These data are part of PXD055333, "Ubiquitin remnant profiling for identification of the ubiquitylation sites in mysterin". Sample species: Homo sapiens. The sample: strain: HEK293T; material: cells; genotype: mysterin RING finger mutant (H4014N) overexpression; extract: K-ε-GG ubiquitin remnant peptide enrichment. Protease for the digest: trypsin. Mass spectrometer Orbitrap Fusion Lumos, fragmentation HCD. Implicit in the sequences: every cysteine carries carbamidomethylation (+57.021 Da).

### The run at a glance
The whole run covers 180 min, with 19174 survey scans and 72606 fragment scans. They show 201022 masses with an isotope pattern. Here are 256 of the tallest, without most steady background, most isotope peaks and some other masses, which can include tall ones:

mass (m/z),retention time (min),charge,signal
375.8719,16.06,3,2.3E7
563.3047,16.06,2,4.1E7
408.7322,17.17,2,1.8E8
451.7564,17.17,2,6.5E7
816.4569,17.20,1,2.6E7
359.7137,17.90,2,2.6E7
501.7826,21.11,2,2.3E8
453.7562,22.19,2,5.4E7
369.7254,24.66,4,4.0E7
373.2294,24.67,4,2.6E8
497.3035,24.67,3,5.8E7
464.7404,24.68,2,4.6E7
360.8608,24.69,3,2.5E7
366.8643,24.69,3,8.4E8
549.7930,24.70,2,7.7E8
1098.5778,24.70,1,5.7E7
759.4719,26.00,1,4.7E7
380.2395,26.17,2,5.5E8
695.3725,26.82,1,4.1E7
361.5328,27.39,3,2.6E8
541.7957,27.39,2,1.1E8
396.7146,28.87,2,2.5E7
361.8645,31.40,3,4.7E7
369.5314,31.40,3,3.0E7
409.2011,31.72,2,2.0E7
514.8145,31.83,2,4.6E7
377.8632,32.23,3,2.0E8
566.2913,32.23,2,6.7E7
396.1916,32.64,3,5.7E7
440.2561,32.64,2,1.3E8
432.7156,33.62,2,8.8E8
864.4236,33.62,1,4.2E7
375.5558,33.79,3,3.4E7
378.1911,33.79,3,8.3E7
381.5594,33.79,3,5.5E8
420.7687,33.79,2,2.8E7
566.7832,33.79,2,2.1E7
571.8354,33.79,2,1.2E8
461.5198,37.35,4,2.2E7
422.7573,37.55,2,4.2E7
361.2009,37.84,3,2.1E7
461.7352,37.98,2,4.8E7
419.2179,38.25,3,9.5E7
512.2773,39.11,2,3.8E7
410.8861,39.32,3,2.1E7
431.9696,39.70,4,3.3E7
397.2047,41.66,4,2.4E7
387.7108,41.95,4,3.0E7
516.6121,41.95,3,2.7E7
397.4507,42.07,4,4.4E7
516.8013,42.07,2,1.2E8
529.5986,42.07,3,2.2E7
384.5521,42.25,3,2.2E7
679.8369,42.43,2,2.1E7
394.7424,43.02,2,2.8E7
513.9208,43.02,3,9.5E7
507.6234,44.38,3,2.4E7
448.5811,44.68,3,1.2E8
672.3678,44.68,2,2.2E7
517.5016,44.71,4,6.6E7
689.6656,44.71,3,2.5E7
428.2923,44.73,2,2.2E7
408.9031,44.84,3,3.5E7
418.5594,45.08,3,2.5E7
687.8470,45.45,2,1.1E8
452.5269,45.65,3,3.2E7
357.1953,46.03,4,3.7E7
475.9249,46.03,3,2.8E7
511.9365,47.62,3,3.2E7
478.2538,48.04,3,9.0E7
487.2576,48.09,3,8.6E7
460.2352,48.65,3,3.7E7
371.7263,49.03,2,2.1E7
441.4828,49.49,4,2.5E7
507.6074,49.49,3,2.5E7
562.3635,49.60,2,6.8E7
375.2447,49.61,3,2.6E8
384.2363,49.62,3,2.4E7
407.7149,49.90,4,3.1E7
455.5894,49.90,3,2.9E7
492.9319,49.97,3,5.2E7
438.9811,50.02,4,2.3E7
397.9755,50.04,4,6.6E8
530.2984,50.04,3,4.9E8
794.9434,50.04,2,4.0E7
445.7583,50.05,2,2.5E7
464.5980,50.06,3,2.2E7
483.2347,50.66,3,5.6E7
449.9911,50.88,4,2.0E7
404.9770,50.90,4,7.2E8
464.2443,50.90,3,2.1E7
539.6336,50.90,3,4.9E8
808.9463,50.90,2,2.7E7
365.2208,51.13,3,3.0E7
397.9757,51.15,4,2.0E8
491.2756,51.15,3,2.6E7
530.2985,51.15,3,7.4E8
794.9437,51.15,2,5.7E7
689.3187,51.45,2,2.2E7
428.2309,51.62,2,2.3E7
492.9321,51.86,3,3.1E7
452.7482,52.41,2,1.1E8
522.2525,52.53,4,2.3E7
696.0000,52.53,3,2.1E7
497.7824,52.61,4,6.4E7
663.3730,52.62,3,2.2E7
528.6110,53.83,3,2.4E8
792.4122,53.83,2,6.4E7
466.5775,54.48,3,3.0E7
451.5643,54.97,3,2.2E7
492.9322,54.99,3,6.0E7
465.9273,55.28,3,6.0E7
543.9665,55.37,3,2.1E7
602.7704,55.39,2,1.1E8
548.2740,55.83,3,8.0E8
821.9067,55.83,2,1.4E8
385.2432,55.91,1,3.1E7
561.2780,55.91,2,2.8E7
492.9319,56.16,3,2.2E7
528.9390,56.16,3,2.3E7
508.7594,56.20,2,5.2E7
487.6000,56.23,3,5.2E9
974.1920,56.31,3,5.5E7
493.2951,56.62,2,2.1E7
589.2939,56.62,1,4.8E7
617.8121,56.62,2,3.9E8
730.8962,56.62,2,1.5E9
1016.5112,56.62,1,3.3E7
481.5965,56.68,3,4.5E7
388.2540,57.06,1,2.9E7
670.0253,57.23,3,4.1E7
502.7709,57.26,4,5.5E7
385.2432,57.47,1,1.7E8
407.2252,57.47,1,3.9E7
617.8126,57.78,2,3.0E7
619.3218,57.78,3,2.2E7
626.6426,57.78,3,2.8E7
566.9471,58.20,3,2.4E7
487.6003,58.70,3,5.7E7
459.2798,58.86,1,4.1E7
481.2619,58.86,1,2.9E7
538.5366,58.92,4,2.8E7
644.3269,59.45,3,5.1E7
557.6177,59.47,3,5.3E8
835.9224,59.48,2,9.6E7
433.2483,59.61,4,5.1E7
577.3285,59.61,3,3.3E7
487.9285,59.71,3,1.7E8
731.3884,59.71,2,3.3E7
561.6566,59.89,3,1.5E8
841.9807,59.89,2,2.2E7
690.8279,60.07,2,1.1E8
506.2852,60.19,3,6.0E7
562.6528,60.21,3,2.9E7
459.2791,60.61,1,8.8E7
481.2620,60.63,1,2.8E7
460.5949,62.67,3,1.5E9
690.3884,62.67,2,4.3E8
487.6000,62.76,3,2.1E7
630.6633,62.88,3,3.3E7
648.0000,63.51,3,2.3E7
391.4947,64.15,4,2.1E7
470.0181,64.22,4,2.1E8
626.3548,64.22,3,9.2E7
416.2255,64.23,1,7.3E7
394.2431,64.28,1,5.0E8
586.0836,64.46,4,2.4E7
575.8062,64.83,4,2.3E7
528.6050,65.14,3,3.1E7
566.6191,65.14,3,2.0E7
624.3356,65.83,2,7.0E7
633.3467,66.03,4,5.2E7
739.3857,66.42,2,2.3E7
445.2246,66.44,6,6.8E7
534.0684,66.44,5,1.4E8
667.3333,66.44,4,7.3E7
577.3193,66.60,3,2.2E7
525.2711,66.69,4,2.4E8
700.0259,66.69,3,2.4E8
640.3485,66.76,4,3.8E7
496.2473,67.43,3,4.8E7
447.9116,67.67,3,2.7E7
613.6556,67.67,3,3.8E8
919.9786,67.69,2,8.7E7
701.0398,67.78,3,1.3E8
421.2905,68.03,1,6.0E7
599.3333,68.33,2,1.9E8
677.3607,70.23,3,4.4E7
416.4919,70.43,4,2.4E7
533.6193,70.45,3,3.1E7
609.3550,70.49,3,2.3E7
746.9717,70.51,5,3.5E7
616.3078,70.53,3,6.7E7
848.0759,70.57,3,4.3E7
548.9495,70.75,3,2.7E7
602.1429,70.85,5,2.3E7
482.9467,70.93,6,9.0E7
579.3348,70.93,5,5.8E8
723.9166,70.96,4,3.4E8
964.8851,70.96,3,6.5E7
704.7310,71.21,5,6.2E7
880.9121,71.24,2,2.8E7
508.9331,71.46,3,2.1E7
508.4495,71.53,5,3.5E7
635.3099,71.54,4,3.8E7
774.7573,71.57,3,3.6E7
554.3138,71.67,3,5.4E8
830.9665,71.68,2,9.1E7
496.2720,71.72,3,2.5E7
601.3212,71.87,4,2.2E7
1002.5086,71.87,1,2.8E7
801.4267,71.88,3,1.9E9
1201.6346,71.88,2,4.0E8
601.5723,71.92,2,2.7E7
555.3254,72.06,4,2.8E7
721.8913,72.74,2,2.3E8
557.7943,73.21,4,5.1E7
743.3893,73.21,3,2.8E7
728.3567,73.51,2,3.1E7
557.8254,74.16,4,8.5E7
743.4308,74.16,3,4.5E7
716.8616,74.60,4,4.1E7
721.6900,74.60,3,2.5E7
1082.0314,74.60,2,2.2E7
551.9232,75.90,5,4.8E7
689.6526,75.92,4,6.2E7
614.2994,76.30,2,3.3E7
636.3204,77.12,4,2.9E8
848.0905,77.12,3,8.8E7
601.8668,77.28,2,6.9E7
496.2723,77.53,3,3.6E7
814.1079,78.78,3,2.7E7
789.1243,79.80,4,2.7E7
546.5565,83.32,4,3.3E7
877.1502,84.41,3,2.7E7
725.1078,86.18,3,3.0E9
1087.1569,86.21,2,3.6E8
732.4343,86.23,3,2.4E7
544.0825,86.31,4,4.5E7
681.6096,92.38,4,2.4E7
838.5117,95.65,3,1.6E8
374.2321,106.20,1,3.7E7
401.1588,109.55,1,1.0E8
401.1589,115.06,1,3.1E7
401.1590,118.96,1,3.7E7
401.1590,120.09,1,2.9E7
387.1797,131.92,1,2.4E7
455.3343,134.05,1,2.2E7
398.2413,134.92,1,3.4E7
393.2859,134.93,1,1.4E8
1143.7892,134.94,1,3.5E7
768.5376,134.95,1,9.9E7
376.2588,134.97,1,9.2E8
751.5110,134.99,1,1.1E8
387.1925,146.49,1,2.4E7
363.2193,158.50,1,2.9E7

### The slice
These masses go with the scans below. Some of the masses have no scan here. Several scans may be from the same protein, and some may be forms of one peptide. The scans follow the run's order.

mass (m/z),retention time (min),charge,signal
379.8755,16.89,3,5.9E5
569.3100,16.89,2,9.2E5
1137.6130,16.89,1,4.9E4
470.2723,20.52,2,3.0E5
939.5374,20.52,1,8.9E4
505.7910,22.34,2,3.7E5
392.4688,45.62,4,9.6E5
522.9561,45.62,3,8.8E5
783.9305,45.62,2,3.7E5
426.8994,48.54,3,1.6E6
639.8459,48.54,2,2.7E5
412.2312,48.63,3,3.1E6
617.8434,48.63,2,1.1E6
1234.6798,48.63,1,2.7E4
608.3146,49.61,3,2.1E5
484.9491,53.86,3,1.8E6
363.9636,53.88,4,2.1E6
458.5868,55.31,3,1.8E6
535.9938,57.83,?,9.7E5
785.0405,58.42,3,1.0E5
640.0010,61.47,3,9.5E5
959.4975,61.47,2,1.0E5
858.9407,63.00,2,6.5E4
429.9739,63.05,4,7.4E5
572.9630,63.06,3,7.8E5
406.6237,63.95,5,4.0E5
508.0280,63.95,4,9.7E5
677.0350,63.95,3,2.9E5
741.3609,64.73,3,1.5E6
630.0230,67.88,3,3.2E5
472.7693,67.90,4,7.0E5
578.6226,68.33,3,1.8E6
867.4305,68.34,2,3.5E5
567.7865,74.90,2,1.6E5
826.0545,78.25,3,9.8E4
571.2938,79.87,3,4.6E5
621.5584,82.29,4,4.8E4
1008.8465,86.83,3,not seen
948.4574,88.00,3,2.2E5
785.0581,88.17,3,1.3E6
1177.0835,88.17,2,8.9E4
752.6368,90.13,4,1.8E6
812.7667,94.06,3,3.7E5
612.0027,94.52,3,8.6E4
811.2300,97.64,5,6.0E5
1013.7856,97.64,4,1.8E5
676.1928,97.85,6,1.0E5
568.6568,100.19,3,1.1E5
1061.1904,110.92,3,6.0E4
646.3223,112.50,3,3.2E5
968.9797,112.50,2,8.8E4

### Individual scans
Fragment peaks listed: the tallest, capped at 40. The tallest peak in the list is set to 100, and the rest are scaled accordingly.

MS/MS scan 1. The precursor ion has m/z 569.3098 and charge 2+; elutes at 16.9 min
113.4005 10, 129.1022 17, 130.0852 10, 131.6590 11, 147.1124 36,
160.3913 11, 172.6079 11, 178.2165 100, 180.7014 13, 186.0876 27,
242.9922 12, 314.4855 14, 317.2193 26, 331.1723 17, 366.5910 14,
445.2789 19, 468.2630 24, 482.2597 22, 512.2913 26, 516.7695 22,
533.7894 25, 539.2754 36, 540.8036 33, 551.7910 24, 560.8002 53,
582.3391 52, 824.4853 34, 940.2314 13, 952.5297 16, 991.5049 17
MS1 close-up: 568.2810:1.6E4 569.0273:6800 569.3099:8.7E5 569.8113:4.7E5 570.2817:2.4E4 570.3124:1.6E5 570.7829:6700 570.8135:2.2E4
Putative peptide: ANQK(+114.04)HQGLK
ID confidence: very high
From: DNA-dependent protein kinase catalytic subunit (PRKDC, P78527)
Identified fragments: 147.1124 [y1] | 317.2193 [y3] | 445.2789 [y4] | 582.3391 [y5] | 824.4853 [y6] | 952.5297 [y7] | 533.7894 [y8++] | 186.0876 [b2] | 991.5049 [b8] | 129.1022 [y1-H2O] | 130.0852 [y1-NH3] | 468.2630 [y7-NH3++] | 560.8002 [precursor-NH3++]

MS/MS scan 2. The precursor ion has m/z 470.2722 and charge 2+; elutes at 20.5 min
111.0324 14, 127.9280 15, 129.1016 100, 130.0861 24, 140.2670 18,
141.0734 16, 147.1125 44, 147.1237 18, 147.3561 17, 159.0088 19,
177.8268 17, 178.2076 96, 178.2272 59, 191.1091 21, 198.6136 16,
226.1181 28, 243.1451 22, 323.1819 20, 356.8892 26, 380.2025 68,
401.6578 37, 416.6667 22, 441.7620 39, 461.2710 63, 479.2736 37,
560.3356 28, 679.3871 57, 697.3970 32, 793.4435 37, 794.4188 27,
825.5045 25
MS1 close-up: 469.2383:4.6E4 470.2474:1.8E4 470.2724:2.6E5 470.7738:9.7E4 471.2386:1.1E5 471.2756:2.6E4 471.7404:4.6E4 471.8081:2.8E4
Putative peptide: K(+114.04)HVSLNK
ID confidence: very high
From: DNA-dependent protein kinase catalytic subunit (PRKDC, P78527)
Identified fragments: 147.1125 [y1] | 461.2710 [y4] | 560.3356 [y5] | 697.3970 [y6] | 380.2025 [b2] | 479.2736 [b3] | 679.3871 [b5] | 129.1016 [y1-H2O] | 130.0861 [y1-NH3] | 243.1451 [y2-H2O]

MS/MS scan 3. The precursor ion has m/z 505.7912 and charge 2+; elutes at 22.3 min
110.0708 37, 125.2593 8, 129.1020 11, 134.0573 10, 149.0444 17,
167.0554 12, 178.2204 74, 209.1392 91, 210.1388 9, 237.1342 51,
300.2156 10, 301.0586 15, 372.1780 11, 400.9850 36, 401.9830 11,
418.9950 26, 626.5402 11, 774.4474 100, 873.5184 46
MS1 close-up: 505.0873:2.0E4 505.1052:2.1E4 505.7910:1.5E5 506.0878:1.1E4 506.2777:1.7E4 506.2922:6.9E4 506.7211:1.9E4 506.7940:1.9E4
Putative peptide: HVSLNK(+114.04)AK
ID confidence: moderate
Other possibilities: HVSLNKAK(+114.04) [very low]
From: DNA-dependent protein kinase catalytic subunit (PRKDC, P78527)
Identified fragments (top candidate): 774.4474 [y6] | 873.5184 [y7] | 237.1342 [b2] | 129.1020 [y1-H2O] | 209.1392 [a2] | 110.0708 [H immonium]

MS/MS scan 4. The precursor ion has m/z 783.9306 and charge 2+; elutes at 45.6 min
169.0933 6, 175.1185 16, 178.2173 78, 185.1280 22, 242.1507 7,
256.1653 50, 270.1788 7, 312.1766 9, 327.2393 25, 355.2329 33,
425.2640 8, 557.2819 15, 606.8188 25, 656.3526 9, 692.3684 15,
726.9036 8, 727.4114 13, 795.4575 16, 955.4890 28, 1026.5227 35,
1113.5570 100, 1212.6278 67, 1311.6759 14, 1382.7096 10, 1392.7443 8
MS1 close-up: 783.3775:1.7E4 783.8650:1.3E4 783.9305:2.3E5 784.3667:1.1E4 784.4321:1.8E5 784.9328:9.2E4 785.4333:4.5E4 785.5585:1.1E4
Putative peptide: LAAVVSACK(+114.04)QLHR
ID confidence: very high
From: DNA-dependent protein kinase catalytic subunit (PRKDC, P78527)
Identified fragments: 175.1185 [y1] | 312.1766 [y2] | 425.2640 [y3] | 795.4575 [y5] | 955.4890 [y6] | 1026.5227 [y7] | 1113.5570 [y8] | 557.2819 [y8++] | 1212.6278 [y9] | 606.8188 [y9++] | 1311.6759 [y10] | 656.3526 [y10++] | 185.1280 [b2] | 256.1653 [b3] | 355.2329 [b4] | 1392.7443 [b12] | 327.2393 [a4] | 242.1507 [internal QL] | 270.1788 [internal AVV]

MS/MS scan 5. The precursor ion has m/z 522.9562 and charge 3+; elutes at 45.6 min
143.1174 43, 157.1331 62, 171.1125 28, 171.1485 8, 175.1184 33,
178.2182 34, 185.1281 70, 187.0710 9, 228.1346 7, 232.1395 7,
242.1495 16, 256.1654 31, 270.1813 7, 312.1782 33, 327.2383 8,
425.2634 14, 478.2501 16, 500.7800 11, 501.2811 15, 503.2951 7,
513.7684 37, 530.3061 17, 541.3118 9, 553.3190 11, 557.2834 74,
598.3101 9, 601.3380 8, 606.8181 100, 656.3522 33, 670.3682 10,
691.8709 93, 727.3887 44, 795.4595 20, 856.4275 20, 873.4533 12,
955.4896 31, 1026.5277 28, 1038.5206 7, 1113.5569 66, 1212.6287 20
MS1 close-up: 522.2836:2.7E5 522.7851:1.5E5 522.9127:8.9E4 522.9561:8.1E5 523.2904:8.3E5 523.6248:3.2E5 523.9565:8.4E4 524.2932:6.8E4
Same neutral mass as scan 4, in a different charge state and at about the same time. The peaks in common include scan 4's y5, y6, y7, y8, y8++, y9, y9++ and y10++.
Putative peptide: LAAVVSACK(+114.04)QLHR
ID confidence: very high
From: DNA-dependent protein kinase catalytic subunit (PRKDC, P78527)
Identified fragments: 175.1184 [y1] | 312.1782 [y2] | 425.2634 [y3] | 553.3190 [y4] | 795.4595 [y5] | 955.4896 [y6] | 478.2501 [y6++] | 1026.5277 [y7] | 513.7684 [y7++] | 1113.5569 [y8] | 557.2834 [y8++] | 1212.6287 [y9] | 606.8181 [y9++] | 656.3522 [y10++] | 691.8709 [y11++] | 727.3887 [y12++] | 185.1281 [b2] | 256.1654 [b3] | 598.3101 [y9-NH3++] | 157.1331 [a2] | 143.1174 [internal AV-CO] | 171.1125 [internal AV] | 242.1495 [internal QL] | 270.1813 [internal AVV]

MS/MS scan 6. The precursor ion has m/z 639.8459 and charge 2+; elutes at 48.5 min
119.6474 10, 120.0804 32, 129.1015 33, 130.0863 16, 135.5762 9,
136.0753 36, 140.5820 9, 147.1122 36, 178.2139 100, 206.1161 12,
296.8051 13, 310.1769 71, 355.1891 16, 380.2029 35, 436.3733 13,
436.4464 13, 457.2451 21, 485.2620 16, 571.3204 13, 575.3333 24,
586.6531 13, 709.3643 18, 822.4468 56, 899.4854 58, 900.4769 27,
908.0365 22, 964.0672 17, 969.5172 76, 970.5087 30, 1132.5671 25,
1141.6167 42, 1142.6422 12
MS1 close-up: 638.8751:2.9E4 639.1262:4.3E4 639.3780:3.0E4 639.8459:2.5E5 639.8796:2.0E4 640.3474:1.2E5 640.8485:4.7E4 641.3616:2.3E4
Putative peptide: HK(+114.04)SIELFYK
ID confidence: very high
From: DNA-dependent protein kinase catalytic subunit (PRKDC, P78527)
Identified fragments: 147.1122 [y1] | 310.1769 [y2] | 457.2451 [y3] | 899.4854 [y7] | 1141.6167 [y8] | 571.3204 [y8++] | 380.2029 [b2] | 709.3643 [b5] | 355.1891 [b5++] | 822.4468 [b6] | 969.5172 [b7] | 485.2620 [b7++] | 1132.5671 [b8] | 129.1015 [y1-H2O] | 130.0863 [y1-NH3] | 120.0804 [F immonium] | 136.0753 [Y immonium]

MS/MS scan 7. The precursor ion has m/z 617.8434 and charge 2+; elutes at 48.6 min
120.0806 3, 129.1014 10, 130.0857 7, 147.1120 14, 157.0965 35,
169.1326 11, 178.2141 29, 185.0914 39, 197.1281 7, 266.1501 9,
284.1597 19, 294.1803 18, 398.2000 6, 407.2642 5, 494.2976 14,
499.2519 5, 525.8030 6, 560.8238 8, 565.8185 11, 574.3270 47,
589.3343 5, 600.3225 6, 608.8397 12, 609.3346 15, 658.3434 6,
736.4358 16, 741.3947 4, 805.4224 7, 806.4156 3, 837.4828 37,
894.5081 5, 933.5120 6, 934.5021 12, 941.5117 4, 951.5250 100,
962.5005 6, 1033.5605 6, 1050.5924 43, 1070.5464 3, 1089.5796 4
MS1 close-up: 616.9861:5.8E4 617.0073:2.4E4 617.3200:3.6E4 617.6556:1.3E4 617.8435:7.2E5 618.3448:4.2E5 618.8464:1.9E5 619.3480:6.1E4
Putative peptide: SPVNTK(+114.04)SLFK
ID confidence: very high
From: DNA-dependent protein kinase catalytic subunit (PRKDC, P78527)
Identified fragments: 147.1120 [y1] | 294.1803 [y2] | 407.2642 [y3] | 494.2976 [y4] | 736.4358 [y5] | 837.4828 [y6] | 951.5250 [y7] | 1050.5924 [y8] | 525.8030 [y8++] | 574.3270 [y9++] | 185.0914 [b2] | 284.1597 [b3] | 398.2000 [b4] | 499.2519 [b5] | 741.3947 [b6] | 941.5117 [b8] | 129.1014 [y1-H2O] | 130.0857 [y1-NH3] | 933.5120 [y7-H2O] | 934.5021 [y7-NH3] | 1033.5605 [y8-NH3] | 565.8185 [y9-NH3++] | 266.1501 [b3-H2O] | 157.0965 [a2] | 608.8397 [precursor-H2O++] | 609.3346 [precursor-NH3++] | 169.1326 [internal PV-CO] | 197.1281 [internal PV] | 120.0806 [F immonium]

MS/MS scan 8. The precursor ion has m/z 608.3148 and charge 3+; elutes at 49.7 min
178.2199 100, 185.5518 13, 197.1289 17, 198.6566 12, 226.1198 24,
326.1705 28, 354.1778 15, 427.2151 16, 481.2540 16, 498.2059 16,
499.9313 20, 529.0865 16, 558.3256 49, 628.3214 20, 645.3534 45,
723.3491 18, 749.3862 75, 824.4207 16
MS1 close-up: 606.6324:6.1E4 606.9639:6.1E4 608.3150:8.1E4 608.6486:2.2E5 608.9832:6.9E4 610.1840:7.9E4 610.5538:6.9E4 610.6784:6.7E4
Putative peptide: (-17.03)-QITPQQQEK(+114.04)SPVNTK
ID confidence: low
From: DNA-dependent protein kinase catalytic subunit (PRKDC, P78527), if the peptide is right
Identified fragments: 558.3256 [y5] | 645.3534 [y6] | 749.3862 [y12++] | 326.1705 [b3] | 628.3214 [y6-NH3] | 197.1289 [a2] | 226.1198 [internal PQ] | 354.1778 [internal PQQ]

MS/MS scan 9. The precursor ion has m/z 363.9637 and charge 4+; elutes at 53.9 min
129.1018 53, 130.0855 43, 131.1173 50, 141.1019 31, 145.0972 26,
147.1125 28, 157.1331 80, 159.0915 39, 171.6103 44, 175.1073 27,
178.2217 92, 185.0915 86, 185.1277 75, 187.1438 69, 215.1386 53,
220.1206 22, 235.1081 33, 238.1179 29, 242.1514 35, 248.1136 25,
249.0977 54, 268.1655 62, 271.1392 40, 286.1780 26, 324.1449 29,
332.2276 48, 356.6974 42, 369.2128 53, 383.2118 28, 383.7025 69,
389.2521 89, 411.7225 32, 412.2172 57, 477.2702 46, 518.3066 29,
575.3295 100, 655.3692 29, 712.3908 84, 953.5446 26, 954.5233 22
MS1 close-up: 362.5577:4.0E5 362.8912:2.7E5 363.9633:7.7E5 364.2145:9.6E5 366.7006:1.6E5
Putative peptide: LATTILQHWK(+114.04)K
ID confidence: very high
From: DNA-dependent protein kinase catalytic subunit (PRKDC, P78527)
Identified fragments: 147.1125 [y1] | 389.2521 [y2] | 575.3295 [y3] | 712.3908 [y4] | 356.6974 [y4++] | 953.5446 [y6] | 477.2702 [y6++] | 185.1277 [b2] | 286.1780 [b3] | 129.1018 [y1-H2O] | 130.0855 [y1-NH3] | 412.2172 [y5-NH3++] | 268.1655 [b3-H2O] | 369.2128 [b4-H2O] | 157.1331 [a2] | 187.1438 [internal TI-CO] | 215.1386 [internal TI] | 242.1514 [internal LQ] | 324.1449 [internal HW] | 159.0915 [W immonium]

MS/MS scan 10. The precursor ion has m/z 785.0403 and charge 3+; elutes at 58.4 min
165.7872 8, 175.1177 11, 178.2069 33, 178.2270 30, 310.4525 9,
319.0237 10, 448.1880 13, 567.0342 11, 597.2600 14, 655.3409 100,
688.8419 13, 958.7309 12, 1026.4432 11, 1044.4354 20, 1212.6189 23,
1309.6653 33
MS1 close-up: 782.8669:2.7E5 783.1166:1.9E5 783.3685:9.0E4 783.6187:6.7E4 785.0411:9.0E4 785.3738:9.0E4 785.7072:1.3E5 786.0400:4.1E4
Putative peptide: ATQM(+15.99)PEGGQGAPPMYQLYK(+114.04)R
ID confidence: low
From: DNA-dependent protein kinase catalytic subunit (PRKDC, P78527), if the peptide is right
Identified fragments: 175.1177 [y1] | 1212.6189 [y8] | 1309.6653 [y9] | 655.3409 [y9++] | 448.1880 [b4] | 1044.4354 [b11] | 1026.4432 [b11-H2O]

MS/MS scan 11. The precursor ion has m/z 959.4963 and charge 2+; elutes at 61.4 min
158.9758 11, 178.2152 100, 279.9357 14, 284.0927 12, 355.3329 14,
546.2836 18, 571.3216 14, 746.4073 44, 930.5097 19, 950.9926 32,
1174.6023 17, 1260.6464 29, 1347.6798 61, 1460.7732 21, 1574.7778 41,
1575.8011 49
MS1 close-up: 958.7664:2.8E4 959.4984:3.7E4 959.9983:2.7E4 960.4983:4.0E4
Putative peptide: TK(+114.04)NLSSNEAISLEEIR
ID confidence: high
From: DNA-dependent protein kinase catalytic subunit (PRKDC, P78527)
Identified fragments: 546.2836 [y4] | 746.4073 [y6] | 930.5097 [y8] | 1260.6464 [y11] | 1347.6798 [y12] | 1460.7732 [y13] | 1574.7778 [y14] | 571.3216 [b4] | 950.9926 [precursor-NH3++]

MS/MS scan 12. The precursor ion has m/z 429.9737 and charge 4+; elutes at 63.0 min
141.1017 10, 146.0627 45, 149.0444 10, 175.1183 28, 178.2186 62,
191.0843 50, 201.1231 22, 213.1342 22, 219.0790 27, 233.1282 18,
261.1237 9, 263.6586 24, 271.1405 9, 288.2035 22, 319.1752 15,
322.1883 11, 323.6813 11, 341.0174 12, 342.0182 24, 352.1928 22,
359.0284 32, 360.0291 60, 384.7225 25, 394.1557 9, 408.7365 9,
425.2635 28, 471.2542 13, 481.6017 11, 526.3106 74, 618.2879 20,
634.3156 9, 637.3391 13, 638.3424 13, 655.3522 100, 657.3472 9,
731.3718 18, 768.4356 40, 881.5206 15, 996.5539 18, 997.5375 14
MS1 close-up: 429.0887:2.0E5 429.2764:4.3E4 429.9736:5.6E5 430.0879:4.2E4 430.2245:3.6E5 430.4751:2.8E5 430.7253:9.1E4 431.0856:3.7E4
Putative peptide: MSPYK(+114.04)DILETHLR
ID confidence: very high
From: DNA-dependent protein kinase catalytic subunit (PRKDC, P78527)
Identified fragments: 175.1183 [y1] | 288.2035 [y2] | 425.2635 [y3] | 213.1342 [y3++] | 526.3106 [y4] | 263.6586 [y4++] | 655.3522 [y5] | 768.4356 [y6] | 384.7225 [y6++] | 881.5206 [y7] | 996.5539 [y8] | 219.0790 [b2] | 637.3391 [y5-H2O] | 319.1752 [y5-H2O++] | 191.0843 [a2] | 233.1282 [internal PY-CO] | 261.1237 [internal PY] | 471.2542 [internal K(+114.04)DI] | 618.2879 [internal PYK(+114.04)D] | 634.3156 [internal YK(+114.04)DI] | 731.3718 [internal PYK(+114.04)DI]

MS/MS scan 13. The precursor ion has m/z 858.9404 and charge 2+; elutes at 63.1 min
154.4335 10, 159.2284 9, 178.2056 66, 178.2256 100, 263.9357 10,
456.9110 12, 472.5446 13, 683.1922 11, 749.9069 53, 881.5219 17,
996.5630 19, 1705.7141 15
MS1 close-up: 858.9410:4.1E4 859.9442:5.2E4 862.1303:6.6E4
Putative peptide: MSPYK(+114.04)DILETHLR
ID confidence: high
From: DNA-dependent protein kinase catalytic subunit (PRKDC, P78527)
Identified fragments: 881.5219 [y7] | 996.5630 [y8] | 749.9069 [y11++]

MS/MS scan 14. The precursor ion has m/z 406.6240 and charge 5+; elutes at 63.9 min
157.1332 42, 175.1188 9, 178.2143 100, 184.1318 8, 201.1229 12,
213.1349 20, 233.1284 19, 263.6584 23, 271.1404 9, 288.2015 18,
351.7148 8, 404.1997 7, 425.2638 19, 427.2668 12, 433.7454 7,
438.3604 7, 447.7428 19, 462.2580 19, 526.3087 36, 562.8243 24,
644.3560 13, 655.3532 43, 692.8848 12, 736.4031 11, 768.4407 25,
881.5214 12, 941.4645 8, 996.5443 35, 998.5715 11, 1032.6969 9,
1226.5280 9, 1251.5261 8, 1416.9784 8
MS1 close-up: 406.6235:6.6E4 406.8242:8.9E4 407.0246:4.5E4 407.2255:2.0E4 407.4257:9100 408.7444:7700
Against scan 12, this peptide measures about 312.22 Da heavier. Recurring here: that scan's y3, y3++, y4, y4++, y5, y6, y7 and y8.
Putative peptide: ALK(+114.04)MSPYKDILETHLR
ID confidence: very high
From: DNA-dependent protein kinase catalytic subunit (PRKDC, P78527)
Identified fragments: 175.1188 [y1] | 288.2015 [y2] | 425.2638 [y3] | 213.1349 [y3++] | 526.3087 [y4] | 263.6584 [y4++] | 655.3532 [y5] | 768.4407 [y6] | 881.5214 [y7] | 996.5443 [y8] | 562.8243 [y9++] | 644.3560 [y10++] | 692.8848 [y11++] | 462.2580 [y11+++] | 736.4031 [y12++] | 427.2668 [b3] | 271.1404 [b4-NH3++] | 157.1332 [a2]

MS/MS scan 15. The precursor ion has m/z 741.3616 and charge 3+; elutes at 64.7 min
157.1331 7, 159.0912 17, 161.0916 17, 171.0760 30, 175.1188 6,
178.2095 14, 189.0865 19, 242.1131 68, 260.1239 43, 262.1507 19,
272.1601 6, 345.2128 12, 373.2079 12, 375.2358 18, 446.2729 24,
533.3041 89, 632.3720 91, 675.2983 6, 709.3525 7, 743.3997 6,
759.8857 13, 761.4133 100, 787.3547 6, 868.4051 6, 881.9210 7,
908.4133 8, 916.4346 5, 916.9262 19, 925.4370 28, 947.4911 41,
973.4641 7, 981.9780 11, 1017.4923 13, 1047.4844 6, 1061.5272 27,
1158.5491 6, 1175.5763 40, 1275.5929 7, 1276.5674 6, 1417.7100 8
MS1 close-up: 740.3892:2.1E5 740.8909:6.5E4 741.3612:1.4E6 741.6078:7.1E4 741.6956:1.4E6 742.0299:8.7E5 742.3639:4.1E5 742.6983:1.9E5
Putative peptide: TSALSDETK(+114.04)NNWEVSALSR
ID confidence: very high
From: DNA-dependent protein kinase catalytic subunit (PRKDC, P78527)
Identified fragments: 175.1188 [y1] | 262.1507 [y2] | 375.2358 [y3] | 446.2729 [y4] | 533.3041 [y5] | 632.3720 [y6] | 761.4133 [y7] | 947.4911 [y8] | 1061.5272 [y9] | 1175.5763 [y10] | 1417.7100 [y11] | 759.8857 [y12++] | 881.9210 [y14++] | 925.4370 [y15++] | 981.9780 [y16++] | 1017.4923 [y17++] | 189.0865 [b2] | 260.1239 [b3] | 373.2079 [b4] | 1047.4844 [b9] | 743.3997 [y7-H2O] | 1158.5491 [y10-NH3] | 916.4346 [y15-H2O++] | 916.9262 [y15-NH3++] | 973.4641 [y16-NH3++] | 171.0760 [b2-H2O] | 242.1131 [b3-H2O] | 161.0916 [a2] | 345.2128 [a4] | 272.1601 [internal SAL] | 159.0912 [W immonium]

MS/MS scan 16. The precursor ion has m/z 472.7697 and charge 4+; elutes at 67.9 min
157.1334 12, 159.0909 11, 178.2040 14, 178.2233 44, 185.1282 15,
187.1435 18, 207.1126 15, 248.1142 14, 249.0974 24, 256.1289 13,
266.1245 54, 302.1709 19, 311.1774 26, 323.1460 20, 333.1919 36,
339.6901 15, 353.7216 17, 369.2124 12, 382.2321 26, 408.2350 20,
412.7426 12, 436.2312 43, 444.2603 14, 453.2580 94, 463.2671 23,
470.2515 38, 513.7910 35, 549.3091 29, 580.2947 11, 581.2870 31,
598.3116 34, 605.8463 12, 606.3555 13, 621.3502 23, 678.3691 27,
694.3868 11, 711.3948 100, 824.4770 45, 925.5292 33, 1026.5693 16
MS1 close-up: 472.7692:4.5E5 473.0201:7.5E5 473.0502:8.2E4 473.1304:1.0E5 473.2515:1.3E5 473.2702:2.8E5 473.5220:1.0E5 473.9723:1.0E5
Putative peptide: HQGLK(+114.04)LATTILQHWK
ID confidence: very high
From: DNA-dependent protein kinase catalytic subunit (PRKDC, P78527)
Identified fragments: 333.1919 [y2] | 470.2515 [y3] | 598.3116 [y4] | 711.3948 [y5] | 824.4770 [y6] | 412.7426 [y6++] | 925.5292 [y7] | 463.2671 [y7++] | 1026.5693 [y8] | 513.7910 [y8++] | 549.3091 [y9++] | 605.8463 [y10++] | 266.1245 [b2] | 323.1460 [b3] | 436.2312 [b4] | 678.3691 [b5] | 339.6901 [b5++] | 581.2870 [y4-NH3] | 248.1142 [b2-H2O] | 249.0974 [b2-NH3] | 408.2350 [a4] | 157.1334 [internal LA-CO] | 185.1282 [internal LA] | 159.0909 [W immonium]

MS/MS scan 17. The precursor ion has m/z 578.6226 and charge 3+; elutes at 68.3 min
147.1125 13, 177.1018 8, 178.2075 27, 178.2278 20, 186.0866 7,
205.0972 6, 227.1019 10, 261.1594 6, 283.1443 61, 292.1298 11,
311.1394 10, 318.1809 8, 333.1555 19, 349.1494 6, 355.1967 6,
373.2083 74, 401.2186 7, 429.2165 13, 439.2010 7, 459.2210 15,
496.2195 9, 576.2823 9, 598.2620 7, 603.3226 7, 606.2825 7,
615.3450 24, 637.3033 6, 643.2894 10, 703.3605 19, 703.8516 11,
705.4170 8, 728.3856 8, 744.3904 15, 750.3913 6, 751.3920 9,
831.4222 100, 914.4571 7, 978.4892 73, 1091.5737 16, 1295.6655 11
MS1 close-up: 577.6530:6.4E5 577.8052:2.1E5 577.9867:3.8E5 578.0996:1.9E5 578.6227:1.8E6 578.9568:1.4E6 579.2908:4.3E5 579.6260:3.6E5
Putative peptide: FYQGFLFSEK(+114.04)PEK
ID confidence: very high
From: DNA-dependent protein kinase catalytic subunit (PRKDC, P78527)
Identified fragments: 147.1125 [y1] | 373.2083 [y3] | 615.3450 [y4] | 744.3904 [y5] | 831.4222 [y6] | 978.4892 [y7] | 1091.5737 [y8] | 1295.6655 [y10] | 311.1394 [b2] | 439.2010 [b3] | 496.2195 [b4] | 643.2894 [b5] | 355.1967 [y3-H2O] | 703.3605 [y11-H2O++] | 703.8516 [y11-NH3++] | 283.1443 [a2] | 177.1018 [internal GF-CO] | 186.0866 [internal QG] | 205.0972 [internal GF] | 227.1019 [internal PE] | 261.1594 [internal FL] | 292.1298 [internal YQ] | 318.1809 [internal GFL] | 333.1555 [internal QGF] | 349.1494 [internal YQG] | 459.2210 [internal SEK(+114.04)]

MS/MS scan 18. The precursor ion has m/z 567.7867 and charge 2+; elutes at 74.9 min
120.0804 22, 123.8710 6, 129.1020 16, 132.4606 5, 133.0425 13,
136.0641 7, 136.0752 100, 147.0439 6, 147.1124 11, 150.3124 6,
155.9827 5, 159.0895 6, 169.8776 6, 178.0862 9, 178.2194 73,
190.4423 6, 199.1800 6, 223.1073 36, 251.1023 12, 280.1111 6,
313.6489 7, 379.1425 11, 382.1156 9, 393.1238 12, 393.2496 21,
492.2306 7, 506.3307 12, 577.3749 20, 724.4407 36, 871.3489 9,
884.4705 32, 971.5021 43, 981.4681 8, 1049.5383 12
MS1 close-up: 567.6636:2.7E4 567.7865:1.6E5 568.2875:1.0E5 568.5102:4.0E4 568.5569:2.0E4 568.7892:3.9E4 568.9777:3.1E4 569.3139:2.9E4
Putative peptide: YSCFALFVK
ID confidence: very high
From: DNA-dependent protein kinase catalytic subunit (PRKDC, P78527)
Identified fragments: 147.1124 [y1] | 393.2496 [y3] | 506.3307 [y4] | 577.3749 [y5] | 724.4407 [y6] | 884.4705 [y7] | 971.5021 [y8] | 251.1023 [b2] | 129.1020 [y1-H2O] | 393.1238 [b3-H2O] | 223.1073 [a2] | 379.1425 [internal CFA] | 492.2306 [internal CFAL] | 120.0804 [F immonium] | 133.0425 [C(cam) immonium] | 136.0752 [Y immonium]

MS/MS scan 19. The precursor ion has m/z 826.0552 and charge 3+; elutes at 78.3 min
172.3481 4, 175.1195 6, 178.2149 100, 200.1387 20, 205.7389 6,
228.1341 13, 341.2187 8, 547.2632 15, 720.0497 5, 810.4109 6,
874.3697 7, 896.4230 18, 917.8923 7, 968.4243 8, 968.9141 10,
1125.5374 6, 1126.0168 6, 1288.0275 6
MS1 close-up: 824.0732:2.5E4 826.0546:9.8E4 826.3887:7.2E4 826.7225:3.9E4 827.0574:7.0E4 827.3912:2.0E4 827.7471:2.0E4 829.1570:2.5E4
Putative peptide: NLLTVTSSDEM(+15.99)MK(+114.04)SYVAWDR
ID confidence: low
Other possibilities: NLLTVTSSDEMM(+15.99)K(+114.04)SYVAWDR [low]
From: DNA-dependent protein kinase catalytic subunit (PRKDC, P78527)
Identified fragments (top candidate): 175.1195 [y1] | 547.2632 [y4] | 896.4230 [y7] | 874.3697 [y13++] | 917.8923 [y14++] | 968.4243 [y15++] | 228.1341 [b2] | 341.2187 [b3] | 200.1387 [a2]

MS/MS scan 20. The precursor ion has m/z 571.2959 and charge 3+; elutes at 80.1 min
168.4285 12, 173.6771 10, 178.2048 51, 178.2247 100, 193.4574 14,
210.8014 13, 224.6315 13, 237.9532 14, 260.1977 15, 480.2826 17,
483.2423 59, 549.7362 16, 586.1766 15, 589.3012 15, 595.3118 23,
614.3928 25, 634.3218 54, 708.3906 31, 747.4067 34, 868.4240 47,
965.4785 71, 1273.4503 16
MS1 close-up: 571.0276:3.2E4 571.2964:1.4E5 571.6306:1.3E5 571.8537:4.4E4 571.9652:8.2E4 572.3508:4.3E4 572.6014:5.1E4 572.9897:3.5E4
Putative peptide: YK(+114.04)DILPCLDGYLK
ID confidence: very high
From: DNA-dependent protein kinase catalytic subunit (PRKDC, P78527)
Identified fragments: 260.1977 [y2] | 480.2826 [y4] | 595.3118 [y5] | 708.3906 [y6] | 868.4240 [y7] | 965.4785 [y8] | 483.2423 [y8++] | 634.3218 [b4] | 747.4067 [b5]

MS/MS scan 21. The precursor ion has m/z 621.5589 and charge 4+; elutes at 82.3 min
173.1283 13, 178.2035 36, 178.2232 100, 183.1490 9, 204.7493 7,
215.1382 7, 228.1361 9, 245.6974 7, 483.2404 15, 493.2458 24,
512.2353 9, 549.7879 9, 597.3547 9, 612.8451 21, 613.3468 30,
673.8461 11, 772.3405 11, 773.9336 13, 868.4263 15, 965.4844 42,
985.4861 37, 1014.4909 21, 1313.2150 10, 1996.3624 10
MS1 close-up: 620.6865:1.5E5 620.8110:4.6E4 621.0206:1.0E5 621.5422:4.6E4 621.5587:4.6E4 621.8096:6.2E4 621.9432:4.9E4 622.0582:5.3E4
Against scan 20, the neutral mass is about 771.34 Da heavier. Shared peaks include that scan's y7, y8 and y8++.
Putative peptide: HVM(+15.99)QPYYK(+114.04)DILPCLDGYLK
ID confidence: low
From: DNA-dependent protein kinase catalytic subunit (PRKDC, P78527), if the peptide is right
Identified fragments: 868.4263 [y7] | 965.4844 [y8] | 483.2404 [y8++] | 512.2353 [b4] | 772.3405 [b6]

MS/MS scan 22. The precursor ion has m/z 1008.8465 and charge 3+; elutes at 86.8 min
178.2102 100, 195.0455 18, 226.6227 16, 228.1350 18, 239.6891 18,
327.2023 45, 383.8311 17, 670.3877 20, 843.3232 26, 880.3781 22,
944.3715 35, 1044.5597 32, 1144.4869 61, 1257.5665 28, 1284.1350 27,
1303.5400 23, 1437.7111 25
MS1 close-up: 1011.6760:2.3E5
Putative peptide: VVQMLGSLGGQINK(+114.04)NLLTVTSSDEM(+15.99)MK via the M+1 peak
ID confidence: very low
Other possibilities: VVQMLGSLGGQINK(+114.04)NLLTVTSSDEMM(+15.99)K via the M+1 peak [very low]
From: DNA-dependent protein kinase catalytic subunit (PRKDC, P78527), if the peptide is right
Identified fragments (top candidate): 843.3232 [y7] | 944.3715 [y8] | 1144.4869 [y10] | 1257.5665 [y11] | 327.2023 [b3] | 880.3781 [y8-CH4SO] | 228.1350 [internal LGG]

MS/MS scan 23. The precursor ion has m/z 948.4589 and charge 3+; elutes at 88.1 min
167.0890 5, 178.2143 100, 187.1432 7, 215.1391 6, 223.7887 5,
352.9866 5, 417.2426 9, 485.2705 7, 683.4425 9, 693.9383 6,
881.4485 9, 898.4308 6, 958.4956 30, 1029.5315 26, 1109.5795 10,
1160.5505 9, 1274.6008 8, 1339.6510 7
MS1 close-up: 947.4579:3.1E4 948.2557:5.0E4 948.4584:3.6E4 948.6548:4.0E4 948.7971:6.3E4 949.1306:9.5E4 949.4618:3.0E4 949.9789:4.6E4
Putative peptide: TLIK(+114.04)LCYDAFTENMAGENQLLER
ID confidence: high
From: DNA-dependent protein kinase catalytic subunit (PRKDC, P78527)
Identified fragments: 417.2426 [y3] | 958.4956 [y8] | 1029.5315 [y9] | 1160.5505 [y10] | 1274.6008 [y11] | 215.1391 [b2] | 683.4425 [b5] | 1339.6510 [b10] | 187.1432 [a2]

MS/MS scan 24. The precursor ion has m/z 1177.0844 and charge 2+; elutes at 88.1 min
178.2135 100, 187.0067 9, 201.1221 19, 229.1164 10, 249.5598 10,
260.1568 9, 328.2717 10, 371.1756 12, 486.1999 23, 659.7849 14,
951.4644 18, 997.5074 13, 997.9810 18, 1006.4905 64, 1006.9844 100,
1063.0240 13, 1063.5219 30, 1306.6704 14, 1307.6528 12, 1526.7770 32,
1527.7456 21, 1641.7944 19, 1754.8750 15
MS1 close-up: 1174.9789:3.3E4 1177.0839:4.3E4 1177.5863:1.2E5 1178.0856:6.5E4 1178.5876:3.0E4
Putative peptide: DILPCLDGYLK(+114.04)TSALSDETK
ID confidence: high
From: DNA-dependent protein kinase catalytic subunit (PRKDC, P78527)
Identified fragments: 951.4644 [y9] | 1306.6704 [y11] | 1526.7770 [y13] | 1641.7944 [y14] | 1754.8750 [y15] | 1006.4905 [y17++] | 1063.0240 [y18++] | 229.1164 [b2] | 997.9810 [y17-NH3++] | 201.1221 [a2] | 371.1756 [internal LPC] | 486.1999 [internal PCLD] | 1006.9844 [y17++ M+1] | 1063.5219 [y18++ M+1]

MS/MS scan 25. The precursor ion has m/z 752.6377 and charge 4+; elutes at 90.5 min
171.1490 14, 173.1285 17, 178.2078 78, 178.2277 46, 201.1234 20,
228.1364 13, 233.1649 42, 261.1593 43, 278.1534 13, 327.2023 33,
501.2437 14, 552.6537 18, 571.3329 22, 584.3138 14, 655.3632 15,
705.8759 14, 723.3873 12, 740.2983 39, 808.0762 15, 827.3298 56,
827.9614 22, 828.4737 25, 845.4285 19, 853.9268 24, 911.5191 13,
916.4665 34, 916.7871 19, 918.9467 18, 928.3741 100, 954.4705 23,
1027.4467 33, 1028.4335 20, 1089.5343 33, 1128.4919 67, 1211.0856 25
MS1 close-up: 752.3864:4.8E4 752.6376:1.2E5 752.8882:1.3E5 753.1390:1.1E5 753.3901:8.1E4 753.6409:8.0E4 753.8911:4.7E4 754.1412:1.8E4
Putative peptide: VVQMLGSLGGQINK(+114.04)NLLTVTSSDEMMK
ID confidence: high
From: DNA-dependent protein kinase catalytic subunit (PRKDC, P78527)
Identified fragments: 278.1534 [y2] | 740.2983 [y6] | 827.3298 [y7] | 928.3741 [y8] | 1027.4467 [y9] | 1128.4919 [y10] | 327.2023 [b3] | 571.3329 [b5] | 828.4737 [b8] | 171.1490 [a2] | 228.1364 [internal LGG] | 584.3138 [internal INK(+114.04)N]

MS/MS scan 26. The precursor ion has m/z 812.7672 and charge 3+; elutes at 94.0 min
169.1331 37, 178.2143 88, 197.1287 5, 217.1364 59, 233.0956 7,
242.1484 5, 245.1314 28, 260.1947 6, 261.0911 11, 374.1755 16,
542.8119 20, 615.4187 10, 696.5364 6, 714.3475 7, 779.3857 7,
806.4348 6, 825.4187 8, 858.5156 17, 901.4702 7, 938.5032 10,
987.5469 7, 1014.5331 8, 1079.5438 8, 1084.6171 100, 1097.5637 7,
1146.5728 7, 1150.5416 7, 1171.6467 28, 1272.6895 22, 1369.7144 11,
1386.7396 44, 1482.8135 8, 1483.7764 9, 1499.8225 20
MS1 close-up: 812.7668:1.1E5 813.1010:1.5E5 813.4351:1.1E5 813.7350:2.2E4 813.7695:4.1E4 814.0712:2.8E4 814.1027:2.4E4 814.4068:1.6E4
Putative peptide: IMEFTTTLLNTSPEGWK(+114.04)LLK
ID confidence: very high
From: DNA-dependent protein kinase catalytic subunit (PRKDC, P78527)
Identified fragments: 260.1947 [y2] | 615.4187 [y4] | 858.5156 [y6] | 1084.6171 [y8] | 542.8119 [y8++] | 1171.6467 [y9] | 1272.6895 [y10] | 1386.7396 [y11] | 1499.8225 [y12] | 245.1314 [b2] | 374.1755 [b3] | 1369.7144 [y11-NH3] | 1146.5728 [b10-H2O] | 217.1364 [a2] | 233.0956 [internal ME-CO] | 261.0911 [internal ME]

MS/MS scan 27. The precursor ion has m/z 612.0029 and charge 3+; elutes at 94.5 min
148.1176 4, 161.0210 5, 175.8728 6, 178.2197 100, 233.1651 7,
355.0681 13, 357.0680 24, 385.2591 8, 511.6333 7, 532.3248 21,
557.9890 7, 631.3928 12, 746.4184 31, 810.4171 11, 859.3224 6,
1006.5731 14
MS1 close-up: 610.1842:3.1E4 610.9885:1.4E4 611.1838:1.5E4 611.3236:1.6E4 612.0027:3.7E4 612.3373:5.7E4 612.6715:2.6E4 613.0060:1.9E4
Putative peptide: EM(+15.99)K(+114.04)PVIFLDVFLPR
ID confidence: high
From: DNA-dependent protein kinase catalytic subunit (PRKDC, P78527)
Identified fragments: 385.2591 [y3] | 532.3248 [y4] | 631.3928 [y5] | 746.4184 [y6] | 1006.5731 [y8] | 810.4171 [b6-H2O]

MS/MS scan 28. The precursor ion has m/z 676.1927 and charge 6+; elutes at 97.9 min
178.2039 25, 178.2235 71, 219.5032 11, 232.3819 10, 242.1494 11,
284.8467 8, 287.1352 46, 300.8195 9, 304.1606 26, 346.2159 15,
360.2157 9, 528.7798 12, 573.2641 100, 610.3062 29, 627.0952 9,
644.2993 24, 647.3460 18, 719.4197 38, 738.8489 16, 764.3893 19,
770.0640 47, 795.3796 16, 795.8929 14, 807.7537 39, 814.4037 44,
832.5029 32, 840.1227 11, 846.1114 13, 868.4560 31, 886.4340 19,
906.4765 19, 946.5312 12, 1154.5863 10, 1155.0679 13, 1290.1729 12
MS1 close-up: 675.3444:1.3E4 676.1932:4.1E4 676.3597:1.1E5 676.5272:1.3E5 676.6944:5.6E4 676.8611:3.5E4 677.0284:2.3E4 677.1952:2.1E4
Putative peptide: AGLLHNILPSQSTDLHHSVGTELLSLVYK(+114.04)GIAPGDER
ID confidence: high
From: DNA-dependent protein kinase catalytic subunit (PRKDC, P78527)
Identified fragments: 304.1606 [y2] | 573.2641 [y5] | 287.1352 [y5++] | 644.2993 [y6] | 814.4037 [y8] | 528.7798 [y9++] | 610.3062 [y10++] | 242.1494 [b3] | 719.4197 [b7] | 360.2157 [b7++] | 832.5029 [b8] | 1154.5863 [b22++] | 770.0640 [b22+++] | 807.7537 [b23+++]

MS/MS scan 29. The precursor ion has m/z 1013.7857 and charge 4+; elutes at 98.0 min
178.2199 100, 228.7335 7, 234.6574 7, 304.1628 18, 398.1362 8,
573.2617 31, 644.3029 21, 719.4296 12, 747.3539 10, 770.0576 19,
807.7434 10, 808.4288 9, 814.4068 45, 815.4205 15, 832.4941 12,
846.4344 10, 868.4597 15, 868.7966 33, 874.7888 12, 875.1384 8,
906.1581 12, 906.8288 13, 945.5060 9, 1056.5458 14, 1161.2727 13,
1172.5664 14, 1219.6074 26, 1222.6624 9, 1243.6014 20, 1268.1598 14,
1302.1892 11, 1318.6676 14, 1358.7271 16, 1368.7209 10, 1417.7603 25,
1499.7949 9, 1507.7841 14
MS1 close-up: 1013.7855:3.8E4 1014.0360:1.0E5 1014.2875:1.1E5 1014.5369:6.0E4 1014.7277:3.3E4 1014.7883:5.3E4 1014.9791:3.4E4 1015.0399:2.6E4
The same neutral mass as scan 28, at another charge and at about the same time. Shared peaks include scan 28's b7, b8, b22+++, b23+++, y2, y5, y6 and y8.
Putative peptide: AGLLHNILPSQSTDLHHSVGTELLSLVYK(+114.04)GIAPGDER
ID confidence: high
From: DNA-dependent protein kinase catalytic subunit (PRKDC, P78527)
Identified fragments: 304.1628 [y2] | 573.2617 [y5] | 644.3029 [y6] | 814.4068 [y8] | 1056.5458 [y9] | 1219.6074 [y10] | 1318.6676 [y11] | 719.4296 [b7] | 832.4941 [b8] | 770.0576 [b22+++] | 807.7434 [b23+++] | 1302.1892 [b25-H2O++] | 1358.7271 [b26-H2O++]

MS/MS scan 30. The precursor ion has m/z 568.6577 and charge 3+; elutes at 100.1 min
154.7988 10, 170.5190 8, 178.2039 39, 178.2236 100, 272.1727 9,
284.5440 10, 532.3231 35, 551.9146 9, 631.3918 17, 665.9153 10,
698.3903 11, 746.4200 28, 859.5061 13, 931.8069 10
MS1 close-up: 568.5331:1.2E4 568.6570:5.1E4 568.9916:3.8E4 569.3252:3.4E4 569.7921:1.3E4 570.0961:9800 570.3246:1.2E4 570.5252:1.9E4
Relative to scan 27, this peptide measures about 130.04 Da lighter. Recurring here: that scan's y4, y5 and y6.
Putative peptide: EMKPVIFLDVFLPR
ID confidence: high
From: DNA-dependent protein kinase catalytic subunit (PRKDC, P78527)
Identified fragments: 272.1727 [y2] | 532.3231 [y4] | 631.3918 [y5] | 746.4200 [y6] | 859.5061 [y7] | 698.3903 [b6]

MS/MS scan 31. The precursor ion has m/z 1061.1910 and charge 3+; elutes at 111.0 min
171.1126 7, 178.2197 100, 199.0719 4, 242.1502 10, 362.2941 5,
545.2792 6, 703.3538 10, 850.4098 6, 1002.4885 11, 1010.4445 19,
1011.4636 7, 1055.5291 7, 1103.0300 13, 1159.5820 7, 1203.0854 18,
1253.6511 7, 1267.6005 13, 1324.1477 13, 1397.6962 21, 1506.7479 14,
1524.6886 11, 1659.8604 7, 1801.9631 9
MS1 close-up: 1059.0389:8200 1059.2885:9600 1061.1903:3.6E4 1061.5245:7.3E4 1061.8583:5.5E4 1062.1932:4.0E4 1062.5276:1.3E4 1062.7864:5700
Putative peptide: AVAFFLESIAMHDIIAAEK(+114.04)CFGTGAAGNR
ID confidence: low
From: DNA-dependent protein kinase catalytic subunit (PRKDC, P78527), if the peptide is right
Identified fragments: 545.2792 [y6] | 703.3538 [y8] | 850.4098 [y9] | 1010.4445 [y10] | 171.1126 [b2] | 242.1502 [b3]

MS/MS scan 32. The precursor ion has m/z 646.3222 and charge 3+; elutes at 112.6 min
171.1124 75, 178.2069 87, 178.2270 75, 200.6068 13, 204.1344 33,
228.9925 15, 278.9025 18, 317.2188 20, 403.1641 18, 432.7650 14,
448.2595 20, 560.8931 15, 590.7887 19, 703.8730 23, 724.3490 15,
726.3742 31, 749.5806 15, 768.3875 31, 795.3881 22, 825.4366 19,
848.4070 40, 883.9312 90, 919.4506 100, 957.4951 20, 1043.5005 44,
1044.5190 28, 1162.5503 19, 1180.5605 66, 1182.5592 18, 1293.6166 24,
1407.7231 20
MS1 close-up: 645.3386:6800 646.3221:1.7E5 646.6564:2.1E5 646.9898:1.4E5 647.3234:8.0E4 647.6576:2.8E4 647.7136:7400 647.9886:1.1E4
Putative peptide: VAACELLHSMVMFMLGK
ID confidence: very high
From: DNA-dependent protein kinase catalytic subunit (PRKDC, P78527)
Identified fragments: 204.1344 [y2] | 317.2188 [y3] | 448.2595 [y4] | 726.3742 [y6] | 825.4366 [y7] | 1043.5005 [y9] | 1180.5605 [y10] | 590.7887 [y10++] | 703.8730 [y12++] | 768.3875 [y13++] | 848.4070 [y14++] | 883.9312 [y15++] | 919.4506 [y16++] | 171.1124 [b2] | 1162.5503 [y10-H2O] | 403.1641 [internal CEL]

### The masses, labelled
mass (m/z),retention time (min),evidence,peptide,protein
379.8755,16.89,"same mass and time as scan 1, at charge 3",ANQK(+114.04)HQGLK,PRKDC
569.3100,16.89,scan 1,ANQK(+114.04)HQGLK,PRKDC
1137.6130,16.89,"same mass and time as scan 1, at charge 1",ANQK(+114.04)HQGLK,PRKDC
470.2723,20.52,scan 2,K(+114.04)HVSLNK,PRKDC
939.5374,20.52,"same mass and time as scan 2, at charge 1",K(+114.04)HVSLNK,PRKDC
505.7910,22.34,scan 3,HVSLNK(+114.04)AK (site uncertain),PRKDC
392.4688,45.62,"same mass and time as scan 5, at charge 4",LAAVVSACK(+114.04)QLHR,PRKDC
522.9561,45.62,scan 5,LAAVVSACK(+114.04)QLHR,PRKDC
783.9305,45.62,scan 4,LAAVVSACK(+114.04)QLHR,PRKDC
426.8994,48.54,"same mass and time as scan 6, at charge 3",HK(+114.04)SIELFYK,PRKDC
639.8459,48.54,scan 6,HK(+114.04)SIELFYK,PRKDC
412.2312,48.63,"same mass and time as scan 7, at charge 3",SPVNTK(+114.04)SLFK,PRKDC
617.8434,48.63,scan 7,SPVNTK(+114.04)SLFK,PRKDC
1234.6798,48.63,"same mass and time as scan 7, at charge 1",SPVNTK(+114.04)SLFK,PRKDC
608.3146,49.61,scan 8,(-17.03)-QITPQQQEK(+114.04)SPVNTK (uncertain),"PRKDC, if the peptide is right"
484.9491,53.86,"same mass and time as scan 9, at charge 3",LATTILQHWK(+114.04)K,PRKDC
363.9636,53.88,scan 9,LATTILQHWK(+114.04)K,PRKDC
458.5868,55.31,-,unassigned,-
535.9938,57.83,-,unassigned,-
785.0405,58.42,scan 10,ATQM(+15.99)PEGGQGAPPMYQLYK(+114.04)R (uncertain),"PRKDC, if the peptide is right"
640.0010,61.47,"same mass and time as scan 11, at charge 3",TK(+114.04)NLSSNEAISLEEIR,PRKDC
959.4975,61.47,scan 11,TK(+114.04)NLSSNEAISLEEIR,PRKDC
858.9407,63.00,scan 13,MSPYK(+114.04)DILETHLR,PRKDC
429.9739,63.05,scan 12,MSPYK(+114.04)DILETHLR,PRKDC
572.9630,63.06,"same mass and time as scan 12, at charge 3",MSPYK(+114.04)DILETHLR,PRKDC
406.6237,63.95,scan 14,ALK(+114.04)MSPYKDILETHLR,PRKDC
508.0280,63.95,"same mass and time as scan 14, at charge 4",ALK(+114.04)MSPYKDILETHLR,PRKDC
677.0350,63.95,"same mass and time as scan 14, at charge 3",ALK(+114.04)MSPYKDILETHLR,PRKDC
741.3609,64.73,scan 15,TSALSDETK(+114.04)NNWEVSALSR,PRKDC
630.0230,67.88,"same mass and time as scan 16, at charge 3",HQGLK(+114.04)LATTILQHWK,PRKDC
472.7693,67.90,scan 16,HQGLK(+114.04)LATTILQHWK,PRKDC
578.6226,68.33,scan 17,FYQGFLFSEK(+114.04)PEK,PRKDC
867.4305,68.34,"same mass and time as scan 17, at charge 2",FYQGFLFSEK(+114.04)PEK,PRKDC
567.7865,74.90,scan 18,YSCFALFVK,PRKDC
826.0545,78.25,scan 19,NLLTVTSSDEM(+15.99)MK(+114.04)SYVAWDR (site uncertain),PRKDC
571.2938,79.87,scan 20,YK(+114.04)DILPCLDGYLK,PRKDC
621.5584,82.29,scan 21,HVM(+15.99)QPYYK(+114.04)DILPCLDGYLK (uncertain),"PRKDC, if the peptide is right"
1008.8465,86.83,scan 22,VVQMLGSLGGQINK(+114.04)NLLTVTSSDEM(+15.99)MK via the M+1 peak (only a guess),"PRKDC, if the peptide is right"
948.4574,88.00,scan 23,TLIK(+114.04)LCYDAFTENMAGENQLLER,PRKDC
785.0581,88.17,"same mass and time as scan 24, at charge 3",DILPCLDGYLK(+114.04)TSALSDETK,PRKDC
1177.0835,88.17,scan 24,DILPCLDGYLK(+114.04)TSALSDETK,PRKDC
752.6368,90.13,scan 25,VVQMLGSLGGQINK(+114.04)NLLTVTSSDEMMK,PRKDC
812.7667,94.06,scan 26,IMEFTTTLLNTSPEGWK(+114.04)LLK,PRKDC
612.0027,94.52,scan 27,EM(+15.99)K(+114.04)PVIFLDVFLPR,PRKDC
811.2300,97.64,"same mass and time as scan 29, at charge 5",AGLLHNILPSQSTDLHHSVGTELLSLVYK(+114.04)GIAPGDER,PRKDC
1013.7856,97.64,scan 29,AGLLHNILPSQSTDLHHSVGTELLSLVYK(+114.04)GIAPGDER,PRKDC
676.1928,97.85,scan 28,AGLLHNILPSQSTDLHHSVGTELLSLVYK(+114.04)GIAPGDER,PRKDC
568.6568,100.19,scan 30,EMKPVIFLDVFLPR,PRKDC
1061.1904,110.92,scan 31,AVAFFLESIAMHDIIAAEK(+114.04)CFGTGAAGNR (uncertain),"PRKDC, if the peptide is right"
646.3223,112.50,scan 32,VAACELLHSMVMFMLGK,PRKDC
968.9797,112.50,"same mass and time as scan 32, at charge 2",VAACELLHSMVMFMLGK,PRKDC

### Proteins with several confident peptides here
- Scans 1, 2, 3, 4, 5, 6, 7, 9, 11, 12, 13, 14, 15, 16, 17, 18, 19, 20, 23, 24, 25, 26, 27, 28, 29, 30 and 32: 23 peptides of DNA-dependent protein kinase catalytic subunit (PRKDC, P78527). These scans cover residues 701-709, 789-820, 837-852, 855-888, 900-913, 928-944, 1052-1061, 1141-1149, 1185-1193, 1341-1360, 1405-1420, 1448-1497, 1609-1628, 1914-1936 and 1961-1973 of its 4128 residues. Scans 8, 10, 21, 22 and 31 may belong here too.